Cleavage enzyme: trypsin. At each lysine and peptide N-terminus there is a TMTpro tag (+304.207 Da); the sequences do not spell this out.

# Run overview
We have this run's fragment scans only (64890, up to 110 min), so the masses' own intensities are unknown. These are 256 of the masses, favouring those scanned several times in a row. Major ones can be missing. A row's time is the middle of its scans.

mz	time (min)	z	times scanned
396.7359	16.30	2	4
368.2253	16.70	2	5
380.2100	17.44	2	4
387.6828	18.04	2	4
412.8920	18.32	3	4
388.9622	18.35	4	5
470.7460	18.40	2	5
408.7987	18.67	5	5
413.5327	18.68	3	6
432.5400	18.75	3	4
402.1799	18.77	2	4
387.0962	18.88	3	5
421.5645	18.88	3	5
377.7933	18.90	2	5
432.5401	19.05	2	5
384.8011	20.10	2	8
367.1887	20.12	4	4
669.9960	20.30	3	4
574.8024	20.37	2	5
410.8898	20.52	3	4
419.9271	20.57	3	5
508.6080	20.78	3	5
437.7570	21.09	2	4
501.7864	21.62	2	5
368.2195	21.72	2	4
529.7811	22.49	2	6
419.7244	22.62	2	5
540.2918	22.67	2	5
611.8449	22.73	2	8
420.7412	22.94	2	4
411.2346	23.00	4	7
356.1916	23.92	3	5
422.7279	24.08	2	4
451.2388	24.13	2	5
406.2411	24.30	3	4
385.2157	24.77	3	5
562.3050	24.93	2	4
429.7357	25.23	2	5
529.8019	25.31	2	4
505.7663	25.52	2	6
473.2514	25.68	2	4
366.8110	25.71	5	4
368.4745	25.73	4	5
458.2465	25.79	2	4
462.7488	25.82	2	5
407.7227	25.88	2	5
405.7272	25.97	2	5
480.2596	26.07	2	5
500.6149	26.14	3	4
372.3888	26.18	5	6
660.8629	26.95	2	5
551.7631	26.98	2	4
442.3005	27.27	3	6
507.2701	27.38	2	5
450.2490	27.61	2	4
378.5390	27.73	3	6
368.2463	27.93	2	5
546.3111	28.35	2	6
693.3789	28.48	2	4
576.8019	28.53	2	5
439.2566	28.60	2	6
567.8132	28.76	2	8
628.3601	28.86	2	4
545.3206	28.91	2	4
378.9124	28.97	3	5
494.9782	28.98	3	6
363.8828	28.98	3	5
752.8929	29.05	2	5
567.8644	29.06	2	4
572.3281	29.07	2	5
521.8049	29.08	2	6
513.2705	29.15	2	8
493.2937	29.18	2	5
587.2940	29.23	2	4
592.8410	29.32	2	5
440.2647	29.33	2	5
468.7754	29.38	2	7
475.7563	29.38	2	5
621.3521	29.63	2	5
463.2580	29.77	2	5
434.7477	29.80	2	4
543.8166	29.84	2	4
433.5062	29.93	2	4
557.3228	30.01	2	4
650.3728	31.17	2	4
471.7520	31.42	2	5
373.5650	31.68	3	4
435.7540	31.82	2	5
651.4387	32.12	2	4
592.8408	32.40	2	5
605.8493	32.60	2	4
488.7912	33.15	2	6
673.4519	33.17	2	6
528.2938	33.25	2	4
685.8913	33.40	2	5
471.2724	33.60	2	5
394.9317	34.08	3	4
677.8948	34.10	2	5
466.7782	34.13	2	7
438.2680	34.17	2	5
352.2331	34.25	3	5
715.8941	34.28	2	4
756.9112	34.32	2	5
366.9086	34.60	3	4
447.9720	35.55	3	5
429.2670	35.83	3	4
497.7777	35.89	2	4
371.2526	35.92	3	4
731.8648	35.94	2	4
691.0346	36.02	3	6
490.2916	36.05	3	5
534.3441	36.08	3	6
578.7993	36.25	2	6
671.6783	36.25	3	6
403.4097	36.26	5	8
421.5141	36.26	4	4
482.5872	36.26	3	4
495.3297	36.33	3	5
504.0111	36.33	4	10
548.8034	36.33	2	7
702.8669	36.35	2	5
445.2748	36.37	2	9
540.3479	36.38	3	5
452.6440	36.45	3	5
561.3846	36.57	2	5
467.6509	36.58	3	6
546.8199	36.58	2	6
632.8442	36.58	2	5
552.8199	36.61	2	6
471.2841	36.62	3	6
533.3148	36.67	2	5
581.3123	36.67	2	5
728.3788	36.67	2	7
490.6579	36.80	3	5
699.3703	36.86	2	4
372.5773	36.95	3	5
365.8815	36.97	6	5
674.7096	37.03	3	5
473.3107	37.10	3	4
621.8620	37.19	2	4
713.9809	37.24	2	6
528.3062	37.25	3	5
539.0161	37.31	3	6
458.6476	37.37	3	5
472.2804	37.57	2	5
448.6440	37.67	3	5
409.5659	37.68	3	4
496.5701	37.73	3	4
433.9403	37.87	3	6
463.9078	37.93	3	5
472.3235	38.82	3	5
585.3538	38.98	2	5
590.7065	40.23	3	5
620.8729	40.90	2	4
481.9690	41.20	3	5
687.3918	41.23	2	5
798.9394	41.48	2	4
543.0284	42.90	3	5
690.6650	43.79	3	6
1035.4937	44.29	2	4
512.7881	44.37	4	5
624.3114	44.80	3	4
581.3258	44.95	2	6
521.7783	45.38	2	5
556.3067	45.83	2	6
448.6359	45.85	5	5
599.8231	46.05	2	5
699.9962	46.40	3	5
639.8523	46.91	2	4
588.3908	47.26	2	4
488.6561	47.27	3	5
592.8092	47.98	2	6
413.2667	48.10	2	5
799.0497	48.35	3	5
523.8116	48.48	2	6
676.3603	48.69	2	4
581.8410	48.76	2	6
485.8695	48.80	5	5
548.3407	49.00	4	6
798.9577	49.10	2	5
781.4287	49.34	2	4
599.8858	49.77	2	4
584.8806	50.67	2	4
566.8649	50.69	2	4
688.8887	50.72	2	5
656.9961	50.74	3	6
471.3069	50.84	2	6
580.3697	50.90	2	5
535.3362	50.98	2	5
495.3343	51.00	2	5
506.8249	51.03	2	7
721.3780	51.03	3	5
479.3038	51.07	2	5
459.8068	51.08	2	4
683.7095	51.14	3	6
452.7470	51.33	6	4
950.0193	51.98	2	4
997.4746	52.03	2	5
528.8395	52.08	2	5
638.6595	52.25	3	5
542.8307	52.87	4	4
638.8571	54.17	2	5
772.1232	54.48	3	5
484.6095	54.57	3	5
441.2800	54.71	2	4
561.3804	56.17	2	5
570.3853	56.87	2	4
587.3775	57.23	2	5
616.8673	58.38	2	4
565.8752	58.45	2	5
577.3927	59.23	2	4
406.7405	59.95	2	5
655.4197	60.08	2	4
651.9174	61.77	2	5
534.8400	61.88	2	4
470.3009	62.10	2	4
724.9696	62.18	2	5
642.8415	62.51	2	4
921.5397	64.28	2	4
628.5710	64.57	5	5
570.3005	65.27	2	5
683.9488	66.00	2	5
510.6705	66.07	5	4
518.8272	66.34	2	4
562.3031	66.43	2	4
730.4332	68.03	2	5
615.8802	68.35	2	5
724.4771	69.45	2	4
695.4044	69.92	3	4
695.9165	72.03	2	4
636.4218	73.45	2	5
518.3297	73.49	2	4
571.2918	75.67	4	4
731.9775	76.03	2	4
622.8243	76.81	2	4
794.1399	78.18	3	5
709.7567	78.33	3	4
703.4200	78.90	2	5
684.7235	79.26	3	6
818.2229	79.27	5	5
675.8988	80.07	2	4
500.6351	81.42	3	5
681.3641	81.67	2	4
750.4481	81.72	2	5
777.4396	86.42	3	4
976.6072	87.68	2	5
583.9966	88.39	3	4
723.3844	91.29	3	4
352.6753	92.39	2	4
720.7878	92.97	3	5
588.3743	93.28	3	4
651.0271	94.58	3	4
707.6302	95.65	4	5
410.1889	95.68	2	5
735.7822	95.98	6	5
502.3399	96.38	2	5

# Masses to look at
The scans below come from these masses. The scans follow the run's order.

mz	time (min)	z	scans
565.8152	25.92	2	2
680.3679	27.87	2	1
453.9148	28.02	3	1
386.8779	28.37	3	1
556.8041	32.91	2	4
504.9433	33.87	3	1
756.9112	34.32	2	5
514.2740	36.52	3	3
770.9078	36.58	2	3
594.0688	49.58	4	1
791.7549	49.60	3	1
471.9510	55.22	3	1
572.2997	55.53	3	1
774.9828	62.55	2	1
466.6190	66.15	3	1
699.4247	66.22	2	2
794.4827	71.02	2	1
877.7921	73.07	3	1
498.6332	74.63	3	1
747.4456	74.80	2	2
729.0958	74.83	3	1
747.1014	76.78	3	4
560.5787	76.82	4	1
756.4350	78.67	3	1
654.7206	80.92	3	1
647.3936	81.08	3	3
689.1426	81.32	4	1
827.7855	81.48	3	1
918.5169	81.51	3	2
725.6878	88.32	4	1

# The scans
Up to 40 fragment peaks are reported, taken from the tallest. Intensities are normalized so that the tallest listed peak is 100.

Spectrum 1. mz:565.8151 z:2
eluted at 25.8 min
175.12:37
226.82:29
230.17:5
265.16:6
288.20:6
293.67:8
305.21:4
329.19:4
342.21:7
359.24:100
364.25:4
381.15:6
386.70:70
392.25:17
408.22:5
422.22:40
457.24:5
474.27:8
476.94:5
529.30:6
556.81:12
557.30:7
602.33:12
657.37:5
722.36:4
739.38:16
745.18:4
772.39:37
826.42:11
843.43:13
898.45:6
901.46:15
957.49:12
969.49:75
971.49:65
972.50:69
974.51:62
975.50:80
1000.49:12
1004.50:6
Leading candidate: SHGADALR
How sure: 99%
Alternatives: n/a
Peak annotations: 175.12 y1+; 288.20 y2+; 305.21 tag ion; 329.19 b4++; 342.21 y3-NH3+; 359.24 y3+; 364.25 a1+; 381.15 internal HGAD; 386.70 b5++; 392.25 b1+; 422.22 b6++; 457.24 y4-NH3+; 474.27 y4+; 529.30 b2+; 556.81 p-H2O++; 557.30 p-NH3++; 602.33 y6+; 657.37 b4+; 722.36 y7-NH3+; 739.38 y7+; 772.39 b5+; 843.43 b6+

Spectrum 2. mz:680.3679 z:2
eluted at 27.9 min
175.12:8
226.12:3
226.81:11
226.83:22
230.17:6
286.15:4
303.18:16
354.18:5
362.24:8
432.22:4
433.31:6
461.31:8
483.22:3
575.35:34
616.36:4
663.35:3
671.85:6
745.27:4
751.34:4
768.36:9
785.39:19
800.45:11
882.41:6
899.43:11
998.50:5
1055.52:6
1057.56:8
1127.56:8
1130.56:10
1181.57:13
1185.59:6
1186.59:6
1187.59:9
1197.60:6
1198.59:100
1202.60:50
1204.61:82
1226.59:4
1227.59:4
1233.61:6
Leading candidate: GVNPQQEQR
How sure: 99%
Alternatives: n/a
Peak annotations: 175.12 y1+; 286.15 y2-NH3+; 303.18 y2+; 354.18 internal PQQ; 362.24 b1+; 432.22 y3+; 433.31 a2+; 461.31 b2+; 483.22 internal PQQE; 575.35 b3+; 671.85 p-NH3++; 768.36 y6-NH3+; 785.39 y6+; 800.45 b5+; 882.41 y7-NH3+; 899.43 y7+; 998.50 y8+; 1057.56 b7+

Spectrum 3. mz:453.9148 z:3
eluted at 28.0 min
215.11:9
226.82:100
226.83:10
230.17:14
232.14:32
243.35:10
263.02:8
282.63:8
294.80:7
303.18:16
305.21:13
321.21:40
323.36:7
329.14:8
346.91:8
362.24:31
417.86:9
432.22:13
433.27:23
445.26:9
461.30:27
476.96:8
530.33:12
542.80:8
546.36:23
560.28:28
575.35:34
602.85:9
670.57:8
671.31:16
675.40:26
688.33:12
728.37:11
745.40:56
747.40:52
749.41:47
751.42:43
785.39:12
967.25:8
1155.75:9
The same neutral mass as scan 2, at another charge and at about the same time. The peaks in common include that scan's b1+, b2+, b3+, y2+, y3+ and y6+.
Leading candidate: GVNPQQEQR
How sure: 99%
Alternatives: n/a
Peak annotations: 303.18 y2+; 305.21 tag ion; 362.24 b1+; 432.22 y3+; 461.30 b2+; 560.28 y4+; 575.35 b3+; 671.31 y5-NH3+; 688.33 y5+; 785.39 y6+

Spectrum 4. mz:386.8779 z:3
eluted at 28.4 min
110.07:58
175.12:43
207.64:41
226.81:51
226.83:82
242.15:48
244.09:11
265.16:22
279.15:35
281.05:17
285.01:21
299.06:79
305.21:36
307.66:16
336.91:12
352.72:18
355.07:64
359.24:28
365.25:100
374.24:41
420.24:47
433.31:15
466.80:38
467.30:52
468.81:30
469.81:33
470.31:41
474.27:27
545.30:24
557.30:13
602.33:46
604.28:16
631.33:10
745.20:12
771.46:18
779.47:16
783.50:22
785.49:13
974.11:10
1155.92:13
Against scan 1, this peptide measures about 28.00 Da heavier. Shared peaks include that scan's y1+, y3+, y4+ and y6+. Moved by the same mass: that scan's b1+ to 420.24, b2+ to 557.30.
Leading candidate: S[+27.9949]HGADALR
How sure: 90%
Alternatives: n/a
Peak annotations: 110.07 imm(H); 175.12 y1+; 244.09 internal GAD; 279.15 b2++; 305.21 tag ion; 307.66 b3++; 359.24 y3+; 420.24 b1+; 474.27 y4+; 545.30 y5+; 557.30 b2+; 602.33 y6+

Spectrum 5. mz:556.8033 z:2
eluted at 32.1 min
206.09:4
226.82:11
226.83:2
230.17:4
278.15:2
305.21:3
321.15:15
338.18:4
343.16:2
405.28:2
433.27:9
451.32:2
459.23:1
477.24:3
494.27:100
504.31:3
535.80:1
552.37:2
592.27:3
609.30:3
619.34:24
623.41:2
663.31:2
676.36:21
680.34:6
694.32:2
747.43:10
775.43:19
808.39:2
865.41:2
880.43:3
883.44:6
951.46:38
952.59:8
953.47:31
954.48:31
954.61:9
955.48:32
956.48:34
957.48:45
Leading candidate: QADGVYR
How sure: 99%
Alternatives: n/a
Peak annotations: 305.21 tag ion; 321.15 y2-NH3+; 338.18 y2+; 343.16 internal ADGV; 405.28 a1+; 433.27 b1+; 477.24 y4-NH3+; 494.27 y4+; 504.31 b2+; 592.27 y5-NH3+; 609.30 y5+; 619.34 b3+; 663.31 y6-NH3+; 676.36 b4+; 680.34 y6+; 747.43 a5+; 775.43 b5+

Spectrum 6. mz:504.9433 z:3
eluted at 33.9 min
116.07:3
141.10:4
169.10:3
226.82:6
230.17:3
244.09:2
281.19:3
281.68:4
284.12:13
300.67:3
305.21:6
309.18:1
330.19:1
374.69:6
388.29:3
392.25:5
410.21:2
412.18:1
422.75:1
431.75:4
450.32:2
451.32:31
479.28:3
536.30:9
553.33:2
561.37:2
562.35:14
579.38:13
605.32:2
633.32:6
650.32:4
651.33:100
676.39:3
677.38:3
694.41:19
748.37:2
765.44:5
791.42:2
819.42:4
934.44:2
Leading candidate: SSGDPADQK
How sure: 99%
Alternatives: n/a
Peak annotations: 141.10 internal PA-CO; 169.10 internal PA; 244.09 internal DQ; 281.68 y2-NH3++; 284.12 internal DPA; 305.21 tag ion; 392.25 b1+; 412.18 internal PADQ; 422.75 y5-H2O++; 431.75 y5++; 451.32 y1+; 479.28 b2+; 536.30 b3+; 561.37 y2-H2O+; 562.35 y2-NH3+; 579.38 y2+; 633.32 b4-H2O+; 651.33 b4+; 676.39 y3-H2O+; 677.38 y3-NH3+; 694.41 y3+; 748.37 b5+; 765.44 y4+; 791.42 a6+; 819.42 b6+; 934.44 b7+

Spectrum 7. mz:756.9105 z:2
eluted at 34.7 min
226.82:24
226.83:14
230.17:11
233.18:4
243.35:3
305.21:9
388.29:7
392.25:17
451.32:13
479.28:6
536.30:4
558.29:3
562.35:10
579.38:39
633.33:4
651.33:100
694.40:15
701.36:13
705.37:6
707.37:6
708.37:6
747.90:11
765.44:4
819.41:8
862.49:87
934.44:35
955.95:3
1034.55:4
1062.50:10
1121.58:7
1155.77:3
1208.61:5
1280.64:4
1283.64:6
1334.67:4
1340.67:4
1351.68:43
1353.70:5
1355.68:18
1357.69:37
The same neutral mass as scan 6, in a different charge state. Shared peaks include that scan's b3+, b4+, b6+, b7+, y1+, y2+, y3+ and y4+.
Leading candidate: SSGDPADQK
How sure: 99%
Alternatives: n/a
Peak annotations: 305.21 tag ion; 392.25 b1+; 451.32 y1+; 479.28 b2+; 536.30 b3+; 562.35 y2-NH3+; 579.38 y2+; 651.33 b4+; 694.40 y3+; 747.90 p-H2O++; 765.44 y4+; 819.41 b6+; 862.49 y5+; 934.44 b7+; 1034.55 y7+; 1062.50 b8+; 1121.58 y8+

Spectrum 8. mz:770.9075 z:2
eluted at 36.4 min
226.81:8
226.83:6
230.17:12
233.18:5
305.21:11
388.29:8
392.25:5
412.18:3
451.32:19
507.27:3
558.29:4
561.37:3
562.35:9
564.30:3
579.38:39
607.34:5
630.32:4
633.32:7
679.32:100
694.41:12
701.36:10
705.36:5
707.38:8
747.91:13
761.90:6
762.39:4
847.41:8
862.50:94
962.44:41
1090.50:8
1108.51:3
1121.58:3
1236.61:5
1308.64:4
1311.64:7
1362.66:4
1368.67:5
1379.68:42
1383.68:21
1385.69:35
Against scan 6, the neutral mass is about 27.99 Da heavier. Shared peaks include that scan's b1+, y1+, y2+ and y3+. Moved by the same mass: that scan's b2+ to 507.27, b3+ to 564.30, b4+ to 679.32, b6+ to 847.41, b7+ to 962.44.
Leading candidate: SS[+27.9949]GDPADQK
How sure: 70%
Alternatives: S[+27.9949]SGDPADQK 20%
The site of the modification is ambiguous.
Peak annotations (best match): 305.21 tag ion; 392.25 b1+; 412.18 internal PADQ; 451.32 y1+; 507.27 b2+; 561.37 y2-H2O+; 562.35 y2-NH3+; 564.30 b3+; 579.38 y2+; 679.32 b4+; 694.41 y3+; 761.90 p-H2O++; 762.39 p-NH3++; 847.41 b6+; 862.50 y5+; 962.44 b7+; 1090.50 b8+

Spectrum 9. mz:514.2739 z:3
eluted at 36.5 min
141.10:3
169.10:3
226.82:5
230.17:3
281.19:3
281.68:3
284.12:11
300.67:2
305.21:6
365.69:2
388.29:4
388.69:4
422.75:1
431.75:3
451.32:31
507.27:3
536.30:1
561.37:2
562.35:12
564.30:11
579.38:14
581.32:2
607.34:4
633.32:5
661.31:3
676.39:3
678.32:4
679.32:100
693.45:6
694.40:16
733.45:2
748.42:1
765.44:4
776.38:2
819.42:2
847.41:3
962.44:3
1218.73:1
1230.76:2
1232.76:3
Leading candidate: SS[+27.9949]GDPADQK
How sure: 45%
Alternatives: S[+27.9949]SGDPADQK 45%
The site of the modification is ambiguous.
Peak annotations (best match): 141.10 internal PA-CO; 169.10 internal PA; 281.68 y2-NH3++; 284.12 internal DPA; 305.21 tag ion; 422.75 y5-H2O++; 431.75 y5++; 451.32 y1+; 507.27 b2+; 536.30 a3+; 561.37 y2-H2O+; 562.35 y2-NH3+; 564.30 b3+; 579.38 y2+; 661.31 b4-H2O+; 676.39 y3-H2O+; 679.32 b4+; 694.40 y3+; 748.42 y4-NH3+; 765.44 y4+; 776.38 b5+; 819.42 a6+; 847.41 b6+; 962.44 b7+

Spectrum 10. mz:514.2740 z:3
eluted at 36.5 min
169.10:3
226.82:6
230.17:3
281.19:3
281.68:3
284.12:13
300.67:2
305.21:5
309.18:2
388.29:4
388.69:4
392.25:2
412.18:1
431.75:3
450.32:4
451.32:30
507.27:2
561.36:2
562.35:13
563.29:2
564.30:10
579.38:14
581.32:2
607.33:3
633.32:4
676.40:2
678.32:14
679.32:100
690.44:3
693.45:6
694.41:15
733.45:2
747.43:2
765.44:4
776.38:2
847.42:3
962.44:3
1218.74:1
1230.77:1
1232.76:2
Compared with scan 6, the neutral mass is about 27.99 Da heavier. Shared peaks include scan 6's b1+, y1+, y2+, y3+, y4+ and y5++. Moved by the same mass: that scan's b2+ to 507.27, b3+ to 564.30, b4+ to 679.32, b5+ to 776.38, b6+ to 847.42.
Leading candidate: SS[+27.9949]GDPADQK
How sure: 85%
Alternatives: something unlisted 15%
Peak annotations: 169.10 internal PA; 281.68 y2-NH3++; 284.12 internal DPA; 305.21 tag ion; 392.25 b1+; 412.18 internal PADQ; 431.75 y5++; 451.32 y1+; 507.27 b2+; 562.35 y2-NH3+; 564.30 b3+; 579.38 y2+; 676.40 y3-H2O+; 679.32 b4+; 694.41 y3+; 747.43 y4-H2O+; 765.44 y4+; 776.38 b5+; 847.42 b6+; 962.44 b7+

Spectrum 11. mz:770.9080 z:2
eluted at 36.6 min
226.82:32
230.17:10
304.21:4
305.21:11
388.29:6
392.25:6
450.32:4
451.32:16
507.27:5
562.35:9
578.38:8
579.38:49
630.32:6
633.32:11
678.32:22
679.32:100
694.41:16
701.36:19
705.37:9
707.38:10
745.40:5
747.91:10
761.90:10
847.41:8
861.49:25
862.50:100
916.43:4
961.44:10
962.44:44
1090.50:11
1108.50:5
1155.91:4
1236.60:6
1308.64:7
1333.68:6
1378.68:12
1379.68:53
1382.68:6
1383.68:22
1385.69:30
The same neutral mass as scan 10, in a different charge state and at about the same time. Recurring here: that scan's b1+, b2+, b4+, b6+, b7+, y1+, y2+ and y3+.
Leading candidate: SS[+27.9949]GDPADQK
How sure: 85%
Alternatives: something unlisted 15%
Peak annotations: 305.21 tag ion; 392.25 b1+; 451.32 y1+; 507.27 b2+; 562.35 y2-NH3+; 579.38 y2+; 679.32 b4+; 694.41 y3+; 761.90 p-H2O++; 847.41 b6+; 862.50 y5+; 962.44 b7+; 1090.50 b8+

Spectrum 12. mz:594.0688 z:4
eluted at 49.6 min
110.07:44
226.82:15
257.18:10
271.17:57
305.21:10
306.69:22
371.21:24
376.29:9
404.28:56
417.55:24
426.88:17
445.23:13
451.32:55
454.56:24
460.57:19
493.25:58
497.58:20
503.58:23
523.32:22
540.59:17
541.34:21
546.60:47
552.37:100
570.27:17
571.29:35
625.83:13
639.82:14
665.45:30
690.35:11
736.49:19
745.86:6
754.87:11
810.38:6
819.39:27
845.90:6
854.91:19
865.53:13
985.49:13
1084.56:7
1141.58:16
Leading candidate: VHAEEDVGHTEEALTK
How sure: 99%
Alternatives: n/a
Peak annotations: 110.07 imm(H); 271.17 b2++; 305.21 tag ion; 306.69 b3++; 371.21 b4++; 376.29 a1+; 404.28 b1+; 426.88 b9+++; 451.32 y1+; 460.57 b10+++; 493.25 b6++; 503.58 b11+++; 541.34 b2+; 546.60 b12+++; 552.37 y2+; 570.27 b13+++; 571.29 b8++; 639.82 b9++; 665.45 y3+; 690.35 b10++; 736.49 y4+; 745.86 b11-H2O++; 754.87 b11++; 810.38 b12-H2O++; 819.39 b12++; 845.90 b13-H2O++; 854.91 b13++; 865.53 y5+; 985.49 b6+; 1084.56 b7+; 1141.58 b8+

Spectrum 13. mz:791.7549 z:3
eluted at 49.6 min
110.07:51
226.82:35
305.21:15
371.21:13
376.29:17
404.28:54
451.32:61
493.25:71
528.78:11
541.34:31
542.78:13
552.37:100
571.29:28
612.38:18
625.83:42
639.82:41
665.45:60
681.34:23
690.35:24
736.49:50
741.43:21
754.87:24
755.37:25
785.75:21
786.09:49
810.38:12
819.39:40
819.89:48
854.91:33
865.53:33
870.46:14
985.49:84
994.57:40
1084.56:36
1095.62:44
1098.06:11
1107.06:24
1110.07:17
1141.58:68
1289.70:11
Same neutral mass as scan 12, in a different charge state and at about the same time. The peaks in common include that scan's b11++, b12++, b13++, y1+, y2+, y3+, y4+ and y5+.
Leading candidate: VHAEEDVGHTEEALTK
How sure: 99%
Alternatives: n/a
Peak annotations: 110.07 imm(H); 305.21 tag ion; 371.21 b4++; 376.29 a1+; 404.28 b1+; 451.32 y1+; 493.25 b6++; 541.34 b2+; 542.78 b7++; 552.37 y2+; 571.29 b8++; 612.38 b3+; 639.82 b9++; 665.45 y3+; 681.34 b10-H2O++; 690.35 b10++; 736.49 y4+; 741.43 b4+; 754.87 b11++; 755.37 b11++ 13C; 785.75 p-H2O+++; 786.09 p-NH3+++; 810.38 b12-H2O++; 819.39 b12++; 819.89 b12++ 13C; 854.91 b13++; 865.53 y5+; 870.46 b5+; 985.49 b6+; 994.57 y6+; 1084.56 b7+; 1095.62 y7+; 1141.58 b8+; 1289.70 y9+

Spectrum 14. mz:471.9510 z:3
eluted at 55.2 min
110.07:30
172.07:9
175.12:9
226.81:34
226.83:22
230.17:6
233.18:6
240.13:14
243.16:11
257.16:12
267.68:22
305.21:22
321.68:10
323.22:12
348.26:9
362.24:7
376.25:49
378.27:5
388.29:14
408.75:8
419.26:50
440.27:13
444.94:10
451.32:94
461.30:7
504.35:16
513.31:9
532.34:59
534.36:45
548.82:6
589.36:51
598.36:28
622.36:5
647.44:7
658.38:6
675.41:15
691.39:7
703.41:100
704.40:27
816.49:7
Leading candidate: GGLGNLM[+15.9949]K
How sure: 99%
Alternatives: n/a
Peak annotations: 172.07 internal GN; 305.21 tag ion; 362.24 b1+; 419.26 b2+; 451.32 y1+; 504.35 a3+; 532.34 b3+; 534.36 y2-CH4SO+; 589.36 b4+; 598.36 y2+; 647.44 y3-CH4SO+; 675.41 a5+; 703.41 b5+; 816.49 b6+

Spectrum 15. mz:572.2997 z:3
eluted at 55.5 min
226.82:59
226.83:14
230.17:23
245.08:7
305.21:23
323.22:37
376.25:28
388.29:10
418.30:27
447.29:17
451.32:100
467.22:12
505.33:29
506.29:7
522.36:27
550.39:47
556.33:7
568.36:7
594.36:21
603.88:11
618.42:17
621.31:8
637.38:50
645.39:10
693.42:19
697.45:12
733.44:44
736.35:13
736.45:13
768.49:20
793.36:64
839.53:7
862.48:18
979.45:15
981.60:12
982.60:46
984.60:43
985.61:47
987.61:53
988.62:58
Leading candidate: SNDDGWVDAK
How sure: 99%
Alternatives: n/a
Peak annotations: 305.21 tag ion; 451.32 y1+; 505.33 y2-NH3+; 506.29 b2+; 522.36 y2+; 621.31 b3+; 637.38 y3+; 736.35 b4+; 736.45 y4+; 793.36 b5+; 979.45 b6+

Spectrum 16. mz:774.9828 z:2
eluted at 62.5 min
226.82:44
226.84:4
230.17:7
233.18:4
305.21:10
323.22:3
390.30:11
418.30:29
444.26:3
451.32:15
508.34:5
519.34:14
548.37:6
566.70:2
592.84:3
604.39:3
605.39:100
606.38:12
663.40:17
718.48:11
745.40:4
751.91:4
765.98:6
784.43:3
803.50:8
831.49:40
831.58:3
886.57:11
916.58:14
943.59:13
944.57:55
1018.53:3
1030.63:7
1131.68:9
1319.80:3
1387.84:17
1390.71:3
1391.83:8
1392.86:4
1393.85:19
Leading candidate: LTSGPALPGK
How sure: 99%
Alternatives: n/a
Peak annotations: 305.21 tag ion; 390.30 a1+; 418.30 b1+; 451.32 y1+; 508.34 y2+; 519.34 b2+; 605.39 y3+; 606.38 b3+; 663.40 b4+; 718.48 y4+; 765.98 p-H2O++; 803.50 a6+; 831.49 b6+; 886.57 y6+; 916.58 a7+; 943.59 y7+; 944.57 b7+; 1030.63 y8+; 1131.68 y9+

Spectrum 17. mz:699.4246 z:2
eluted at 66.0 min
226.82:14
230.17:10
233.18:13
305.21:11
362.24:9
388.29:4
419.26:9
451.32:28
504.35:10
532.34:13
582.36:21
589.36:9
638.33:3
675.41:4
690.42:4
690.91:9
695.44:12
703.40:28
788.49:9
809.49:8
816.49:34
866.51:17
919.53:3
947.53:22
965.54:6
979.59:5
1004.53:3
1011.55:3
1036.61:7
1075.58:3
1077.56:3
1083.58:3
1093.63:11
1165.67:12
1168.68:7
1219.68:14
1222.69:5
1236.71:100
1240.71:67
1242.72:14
Against scan 14, the neutral mass is about 16.00 Da lighter. Recurring here: scan 14's b1+, b2+, b3+, b4+, b5+, b6+ and y1+. Shifted by that mass: that scan's y2+ to 582.36.
Leading candidate: GGLGNLMK
How sure: 99%
Alternatives: n/a
Peak annotations: 305.21 tag ion; 362.24 b1+; 419.26 b2+; 451.32 y1+; 504.35 a3+; 532.34 b3+; 582.36 y2+; 589.36 b4+; 675.41 a5+; 690.42 p-H2O++; 690.91 p-NH3++; 695.44 y3+; 703.40 b5+; 788.49 a6+; 809.49 y4+; 816.49 b6+; 866.51 y5+; 919.53 a7+; 947.53 b7+; 979.59 y6+; 1036.61 y7+

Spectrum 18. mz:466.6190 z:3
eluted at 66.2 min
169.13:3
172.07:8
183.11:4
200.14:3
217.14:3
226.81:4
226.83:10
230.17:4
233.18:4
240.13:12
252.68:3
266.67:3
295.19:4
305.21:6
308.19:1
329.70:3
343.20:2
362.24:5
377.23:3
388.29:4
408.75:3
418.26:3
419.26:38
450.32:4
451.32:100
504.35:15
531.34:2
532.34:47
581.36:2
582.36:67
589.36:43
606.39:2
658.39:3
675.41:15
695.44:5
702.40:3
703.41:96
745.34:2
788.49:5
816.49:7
Same neutral mass as scan 17, at another charge and at about the same time. Shared peaks include that scan's b2+, b3+, b4+, b5+, b6+, y1+, y2+ and y3+.
Leading candidate: GGLGNLMK
How sure: 99%
Alternatives: n/a
Peak annotations: 172.07 internal GN; 305.21 tag ion; 362.24 b1+; 419.26 b2+; 451.32 y1+; 504.35 a3+; 532.34 b3+; 582.36 y2+; 589.36 b4+; 675.41 a5+; 695.44 y3+; 703.41 b5+; 788.49 a6+; 816.49 b6+

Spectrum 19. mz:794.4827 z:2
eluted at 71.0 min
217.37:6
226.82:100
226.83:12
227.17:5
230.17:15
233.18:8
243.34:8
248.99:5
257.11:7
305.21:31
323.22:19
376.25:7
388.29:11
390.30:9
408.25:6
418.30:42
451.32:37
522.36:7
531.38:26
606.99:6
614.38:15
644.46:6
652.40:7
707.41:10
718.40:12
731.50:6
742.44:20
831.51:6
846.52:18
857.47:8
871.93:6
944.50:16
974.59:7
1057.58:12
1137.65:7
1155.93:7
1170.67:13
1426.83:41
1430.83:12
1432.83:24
Leading candidate: LILSN[+0.9840]QYK
How sure: 99%
Alternatives: n/a
Peak annotations: 305.21 tag ion; 390.30 a1+; 418.30 b1+; 451.32 y1+; 531.38 b2+; 614.38 y2+; 644.46 b3+; 731.50 b4+; 742.44 y3+; 846.52 b5+; 857.47 y4+; 944.50 y5+; 974.59 b6+; 1057.58 y6+; 1137.65 b7+; 1170.67 y7+

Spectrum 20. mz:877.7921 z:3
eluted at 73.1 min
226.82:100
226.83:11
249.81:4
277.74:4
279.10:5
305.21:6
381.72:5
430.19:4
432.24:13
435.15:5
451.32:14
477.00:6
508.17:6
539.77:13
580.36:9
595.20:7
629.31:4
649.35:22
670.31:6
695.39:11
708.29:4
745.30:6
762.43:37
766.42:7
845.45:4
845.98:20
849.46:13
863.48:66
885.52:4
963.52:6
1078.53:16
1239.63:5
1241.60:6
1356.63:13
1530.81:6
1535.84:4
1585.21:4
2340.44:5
Leading candidate: NTELSNDYDVLTVPADEK
How sure: 99%
Alternatives: n/a
Peak annotations: 279.10 internal DY; 305.21 tag ion; 430.19 internal LSND; 432.24 y5++; 451.32 y1+; 508.17 internal NDYD; 580.36 y2+; 649.35 b3+; 695.39 y3+; 762.43 b4+; 766.42 y4+; 849.46 b5+; 863.48 y5+; 1078.53 b7+; 1241.60 b8+; 1356.63 b9+

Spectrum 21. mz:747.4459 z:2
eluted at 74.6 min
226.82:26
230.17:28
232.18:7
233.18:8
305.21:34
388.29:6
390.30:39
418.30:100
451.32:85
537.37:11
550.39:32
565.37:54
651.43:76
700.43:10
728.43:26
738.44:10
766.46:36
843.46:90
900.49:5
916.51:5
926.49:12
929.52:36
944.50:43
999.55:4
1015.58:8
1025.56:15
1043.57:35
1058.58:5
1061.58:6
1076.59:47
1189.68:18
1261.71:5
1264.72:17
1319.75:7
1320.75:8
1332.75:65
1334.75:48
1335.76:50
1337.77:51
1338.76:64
Leading candidate: LFYDTVK
How sure: 99%
Alternatives: n/a
Peak annotations: 305.21 tag ion; 390.30 a1+; 418.30 b1+; 451.32 y1+; 537.37 a2+; 550.39 y2+; 565.37 b2+; 651.43 y3+; 700.43 a3+; 728.43 b3+; 738.44 p-H2O++; 766.46 y4+; 843.46 b4+; 916.51 a5+; 926.49 b5-H2O+; 929.52 y5+; 944.50 b5+; 1015.58 a6+; 1025.56 b6-H2O+; 1043.57 b6+; 1058.58 y6-H2O+; 1076.59 y6+

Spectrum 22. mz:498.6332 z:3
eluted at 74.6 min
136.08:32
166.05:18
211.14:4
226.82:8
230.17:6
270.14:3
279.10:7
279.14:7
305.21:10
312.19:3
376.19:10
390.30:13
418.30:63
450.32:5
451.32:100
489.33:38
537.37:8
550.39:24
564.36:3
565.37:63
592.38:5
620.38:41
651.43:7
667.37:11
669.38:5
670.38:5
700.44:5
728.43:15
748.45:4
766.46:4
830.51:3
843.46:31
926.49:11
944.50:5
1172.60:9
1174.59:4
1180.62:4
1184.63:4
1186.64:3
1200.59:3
The same neutral mass as scan 21, at another charge and at about the same time. Recurring here: that scan's b2+, b3+, b4+, b5+, y1+, y2+, y3+ and y4+.
Leading candidate: LFYDTVK
How sure: 99%
Alternatives: n/a
Peak annotations: 136.08 imm(Y); 279.10 internal YD; 305.21 tag ion; 390.30 a1+; 418.30 b1+; 451.32 y1+; 537.37 a2+; 550.39 y2+; 565.37 b2+; 651.43 y3+; 700.44 a3+; 728.43 b3+; 748.45 y4-H2O+; 766.46 y4+; 843.46 b4+; 926.49 b5-H2O+; 944.50 b5+

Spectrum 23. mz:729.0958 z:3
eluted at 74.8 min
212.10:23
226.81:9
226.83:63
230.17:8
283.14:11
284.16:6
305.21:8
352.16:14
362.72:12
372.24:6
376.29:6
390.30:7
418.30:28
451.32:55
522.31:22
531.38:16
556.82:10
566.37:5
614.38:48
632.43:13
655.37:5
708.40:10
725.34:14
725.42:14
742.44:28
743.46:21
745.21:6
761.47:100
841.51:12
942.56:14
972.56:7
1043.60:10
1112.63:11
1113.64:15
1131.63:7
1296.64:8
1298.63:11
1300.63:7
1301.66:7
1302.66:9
Leading candidate: ILTEPNASITVQYK
How sure: 99%
Alternatives: n/a
Peak annotations: 212.10 internal PN; 283.14 internal PNA; 305.21 tag ion; 390.30 a1+; 418.30 b1+; 451.32 y1+; 531.38 b2+; 614.38 y2+; 632.43 b3+; 655.37 y9-H2O++; 725.42 y3-NH3+; 742.44 y3+; 743.46 b4-H2O+; 761.47 b4+; 841.51 y4+; 942.56 y5+; 972.56 b6+; 1043.60 b7+; 1112.63 b8-H2O+

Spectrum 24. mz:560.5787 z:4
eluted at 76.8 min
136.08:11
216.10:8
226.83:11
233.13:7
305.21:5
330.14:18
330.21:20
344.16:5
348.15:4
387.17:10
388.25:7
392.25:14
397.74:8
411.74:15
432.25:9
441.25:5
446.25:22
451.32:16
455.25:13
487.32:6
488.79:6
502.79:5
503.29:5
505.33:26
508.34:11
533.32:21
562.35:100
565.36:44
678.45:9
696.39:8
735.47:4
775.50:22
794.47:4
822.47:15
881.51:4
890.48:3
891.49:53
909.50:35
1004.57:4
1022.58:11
Leading candidate: SIGPYSLVSQQPLGGK
How sure: 99%
Alternatives: n/a
Peak annotations: 136.08 imm(Y); 216.10 internal SQ; 305.21 tag ion; 330.14 internal PYS-H2O; 344.16 internal SQQ; 348.15 internal PYS; 388.25 y5++; 392.25 b1+; 451.32 y1+; 487.32 b2-H2O+; 505.33 b2+; 508.34 y2+; 562.35 b3+; 565.36 y3+; 678.45 y4+; 775.50 y5+; 794.47 a5+; 822.47 b5+; 881.51 a6+; 891.49 b6-H2O+; 909.50 b6+; 1004.57 b7-H2O+; 1022.58 b7+

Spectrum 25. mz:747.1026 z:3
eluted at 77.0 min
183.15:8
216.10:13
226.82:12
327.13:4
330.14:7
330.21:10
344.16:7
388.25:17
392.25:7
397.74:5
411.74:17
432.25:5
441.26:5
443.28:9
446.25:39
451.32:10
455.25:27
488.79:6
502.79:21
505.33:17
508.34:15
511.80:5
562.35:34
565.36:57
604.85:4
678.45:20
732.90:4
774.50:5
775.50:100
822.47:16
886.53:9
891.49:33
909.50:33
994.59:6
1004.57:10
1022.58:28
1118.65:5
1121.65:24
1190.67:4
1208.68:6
The same neutral mass as scan 24, in a different charge state and at about the same time. Recurring here: that scan's b6+, b7+, y1+, y2+, y3+, y4+, y5+ and y5++.
Leading candidate: SIGPYSLVSQQPLGGK
How sure: 99%
Alternatives: n/a
Peak annotations: 216.10 internal SQ; 344.16 internal SQQ; 388.25 y5++; 392.25 b1+; 451.32 y1+; 505.33 b2+; 508.34 y2+; 562.35 b3+; 565.36 y3+; 678.45 y4+; 775.50 y5+; 822.47 b5+; 886.53 y6-NH3+; 891.49 b6-H2O+; 909.50 b6+; 994.59 a7+; 1004.57 b7-H2O+; 1022.58 b7+; 1118.65 y8+; 1121.65 b8+; 1190.67 b9-H2O+; 1208.68 b9+

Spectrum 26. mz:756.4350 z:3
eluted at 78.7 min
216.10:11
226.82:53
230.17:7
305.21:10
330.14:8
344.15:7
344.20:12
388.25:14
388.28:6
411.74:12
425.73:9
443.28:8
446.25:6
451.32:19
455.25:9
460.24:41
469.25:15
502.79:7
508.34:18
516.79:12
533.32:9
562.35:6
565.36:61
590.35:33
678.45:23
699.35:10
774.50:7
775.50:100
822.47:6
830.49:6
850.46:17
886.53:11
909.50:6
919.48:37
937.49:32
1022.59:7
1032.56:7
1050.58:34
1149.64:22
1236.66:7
Compared with scan 25, this peptide measures about 28.00 Da heavier. Recurring here: that scan's y1+, y2+, y3+, y4+, y5+ and y5++. Moved by the same mass: scan 25's b2+ to 533.32, b3+ to 590.35, b5+ to 850.46, b6+ to 937.49, b7+ to 1050.58.
Leading candidate: S[+27.9949]IGPYSLVSQQPLGGK
How sure: 85%
Alternatives: something unlisted 15%
Peak annotations: 216.10 internal SQ; 305.21 tag ion; 344.15 internal SQQ; 388.25 y5++; 451.32 y1+; 508.34 y2+; 533.32 b2+; 562.35 a3+; 565.36 y3+; 590.35 b3+; 678.45 y4+; 775.50 y5+; 822.47 a5+; 850.46 b5+; 886.53 y6-NH3+; 909.50 a6+; 919.48 b6-H2O+; 937.49 b6+; 1032.56 b7-H2O+; 1050.58 b7+; 1149.64 b8+

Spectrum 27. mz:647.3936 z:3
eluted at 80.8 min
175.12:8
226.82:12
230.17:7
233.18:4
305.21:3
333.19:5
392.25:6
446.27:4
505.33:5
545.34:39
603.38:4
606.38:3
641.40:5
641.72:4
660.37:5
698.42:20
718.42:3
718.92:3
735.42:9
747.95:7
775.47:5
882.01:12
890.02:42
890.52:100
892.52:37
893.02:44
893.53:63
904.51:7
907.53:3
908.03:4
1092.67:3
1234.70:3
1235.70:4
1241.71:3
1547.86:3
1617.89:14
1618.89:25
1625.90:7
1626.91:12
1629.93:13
Leading candidate: SLTEIKDVLASR
How sure: 99%
Alternatives: n/a
Peak annotations: 175.12 y1+; 305.21 tag ion; 333.19 y3+; 392.25 b1+; 446.27 y4+; 505.33 b2+; 545.34 y5+; 603.38 y8++; 606.38 b3+; 660.37 y6+; 698.42 b7++; 718.42 y10++; 718.92 y10++ 13C; 735.42 b4+; 747.95 b8++; 1092.67 y7+

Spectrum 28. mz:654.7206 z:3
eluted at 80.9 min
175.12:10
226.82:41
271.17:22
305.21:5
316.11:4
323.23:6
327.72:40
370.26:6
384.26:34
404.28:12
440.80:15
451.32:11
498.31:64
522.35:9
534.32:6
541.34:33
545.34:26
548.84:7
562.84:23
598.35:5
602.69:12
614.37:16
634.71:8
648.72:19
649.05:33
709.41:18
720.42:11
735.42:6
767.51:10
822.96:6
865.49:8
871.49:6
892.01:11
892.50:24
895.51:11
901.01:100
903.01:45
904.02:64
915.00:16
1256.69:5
Leading candidate: SLTEIKDVLASR plus a sodium ion in place of a proton (+21.982 Da), site not determined
How sure: 35%
Alternatives: something unlisted 65%
Peak annotations: 175.12 y1+; 305.21 tag ion; 545.34 y5+; 614.37 y8++; 648.72 p-H2O+++; 649.05 p-NH3+++; 709.41 b7++; 735.42 b4+

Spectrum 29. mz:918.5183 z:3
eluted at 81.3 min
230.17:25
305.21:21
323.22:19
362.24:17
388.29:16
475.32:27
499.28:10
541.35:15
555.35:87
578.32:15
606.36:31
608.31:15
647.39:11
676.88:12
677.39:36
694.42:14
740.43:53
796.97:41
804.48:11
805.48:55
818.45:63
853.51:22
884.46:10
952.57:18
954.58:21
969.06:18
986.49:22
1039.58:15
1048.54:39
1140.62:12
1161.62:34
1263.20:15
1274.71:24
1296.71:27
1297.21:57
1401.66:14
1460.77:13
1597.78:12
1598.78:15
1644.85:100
Leading candidate: GLMAKPSGEIIETPITANFR
How sure: 99%
Alternatives: n/a
Peak annotations: 305.21 tag ion; 362.24 b1+; 475.32 b2+; 555.35 b5++; 606.36 b3+; 608.31 y5+; 647.39 b7++; 677.39 b4+; 740.43 b9++; 796.97 b10++; 818.45 y7+; 853.51 b11++; 1048.54 y9+; 1161.62 y10+; 1274.71 y11+; 1460.77 y13+; 1644.85 y15+

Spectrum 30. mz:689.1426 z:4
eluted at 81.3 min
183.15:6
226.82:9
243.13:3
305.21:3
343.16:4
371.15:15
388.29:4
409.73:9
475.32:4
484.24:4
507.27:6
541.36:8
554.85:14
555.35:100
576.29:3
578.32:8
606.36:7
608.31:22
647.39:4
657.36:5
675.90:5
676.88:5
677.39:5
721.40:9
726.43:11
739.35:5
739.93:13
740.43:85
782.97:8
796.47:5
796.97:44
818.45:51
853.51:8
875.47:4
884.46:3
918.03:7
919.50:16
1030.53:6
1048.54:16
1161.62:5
Same neutral mass as scan 29, in a different charge state and at about the same time. Recurring here: scan 29's b7++, b9++, b10++, b11++, y5+, y7+, y9+ and y10+.
Leading candidate: GLMAKPSGEIIETPITANFR
How sure: 99%
Alternatives: n/a
Peak annotations: 243.13 internal EI; 305.21 tag ion; 371.15 internal PSGE; 409.73 y7++; 475.32 b2+; 484.24 internal PSGEI; 507.27 y4+; 555.35 b5++; 606.36 b3+; 608.31 y5+; 647.39 b7++; 675.90 b8++; 677.39 b4+; 721.40 y6+; 740.43 b9++; 796.97 b10++; 818.45 y7+; 853.51 b11++; 918.03 b12++; 919.50 y8+; 1030.53 y9-H2O+; 1048.54 y9+; 1161.62 y10+

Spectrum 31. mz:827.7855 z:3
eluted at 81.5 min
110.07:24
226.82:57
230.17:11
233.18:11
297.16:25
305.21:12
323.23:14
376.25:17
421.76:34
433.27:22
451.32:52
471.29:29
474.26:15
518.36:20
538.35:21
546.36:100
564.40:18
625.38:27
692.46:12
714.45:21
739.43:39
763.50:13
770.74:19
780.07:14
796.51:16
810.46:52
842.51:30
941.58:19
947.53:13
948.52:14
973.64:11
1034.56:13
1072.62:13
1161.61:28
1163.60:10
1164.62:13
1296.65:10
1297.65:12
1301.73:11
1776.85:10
Leading candidate: AGLPAQVMIDFSHANSSK
How sure: 95%
Alternatives: n/a
Peak annotations: 110.07 imm(H); 297.16 internal PAQ; 305.21 tag ion; 376.25 b1+; 433.27 b2+; 451.32 y1+; 474.26 y6++; 518.36 a3+; 538.35 y2+; 546.36 b3+; 625.38 y3+; 714.45 b5+; 739.43 y4+; 810.46 y5+; 842.51 b6+; 941.58 b7+; 947.53 y6+; 948.52 y6+ 13C; 1034.56 y7+; 1072.62 b8+; 1163.60 y8-H2O+; 1164.62 y8-H2O+ 13C; 1296.65 y9+; 1297.65 y9+ 13C

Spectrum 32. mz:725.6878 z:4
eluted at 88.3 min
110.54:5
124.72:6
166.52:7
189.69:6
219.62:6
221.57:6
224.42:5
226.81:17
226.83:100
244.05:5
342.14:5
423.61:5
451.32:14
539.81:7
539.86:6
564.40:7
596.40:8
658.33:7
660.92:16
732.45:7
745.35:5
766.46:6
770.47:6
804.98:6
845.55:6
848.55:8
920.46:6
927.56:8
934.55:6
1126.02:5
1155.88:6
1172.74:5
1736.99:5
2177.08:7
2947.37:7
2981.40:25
Leading candidate: VIKEIEFASLNIPASDIK
How sure: 90%
Alternatives: n/a
Peak annotations: 451.32 y1+; 539.86 b4++; 564.40 y2+; 596.40 b5++; 660.92 b6++; 766.46 y4+; 804.98 b9-NH3++; 934.55 y6+

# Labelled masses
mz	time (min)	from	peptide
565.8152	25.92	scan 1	SHGADALR
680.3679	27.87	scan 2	GVNPQQEQR
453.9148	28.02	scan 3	GVNPQQEQR
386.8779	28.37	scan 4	S[+27.9949]HGADALR
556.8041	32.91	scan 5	QADGVYR
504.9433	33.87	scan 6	SSGDPADQK
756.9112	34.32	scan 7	SSGDPADQK
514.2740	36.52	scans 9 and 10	SS[+27.9949]GDPADQK
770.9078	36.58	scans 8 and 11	SS[+27.9949]GDPADQK
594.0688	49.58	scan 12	VHAEEDVGHTEEALTK
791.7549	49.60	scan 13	VHAEEDVGHTEEALTK
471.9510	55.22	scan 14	GGLGNLM[+15.9949]K
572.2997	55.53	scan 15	SNDDGWVDAK
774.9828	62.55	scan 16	LTSGPALPGK
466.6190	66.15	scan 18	GGLGNLMK
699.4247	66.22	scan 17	GGLGNLMK
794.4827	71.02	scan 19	LILSN[+0.9840]QYK
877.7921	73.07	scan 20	NTELSNDYDVLTVPADEK
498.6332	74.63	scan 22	LFYDTVK
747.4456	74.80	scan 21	LFYDTVK
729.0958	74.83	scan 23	ILTEPNASITVQYK
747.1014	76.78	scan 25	SIGPYSLVSQQPLGGK
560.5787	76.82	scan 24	SIGPYSLVSQQPLGGK
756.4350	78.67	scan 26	S[+27.9949]IGPYSLVSQQPLGGK
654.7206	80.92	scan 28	SLTEIKDVLASR with a sodium ion in place of a proton (+21.982 Da) (unlocalised) (only a guess)
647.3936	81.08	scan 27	SLTEIKDVLASR
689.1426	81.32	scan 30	GLMAKPSGEIIETPITANFR
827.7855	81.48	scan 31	AGLPAQVMIDFSHANSSK
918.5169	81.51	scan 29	GLMAKPSGEIIETPITANFR
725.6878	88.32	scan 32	VIKEIEFASLNIPASDIK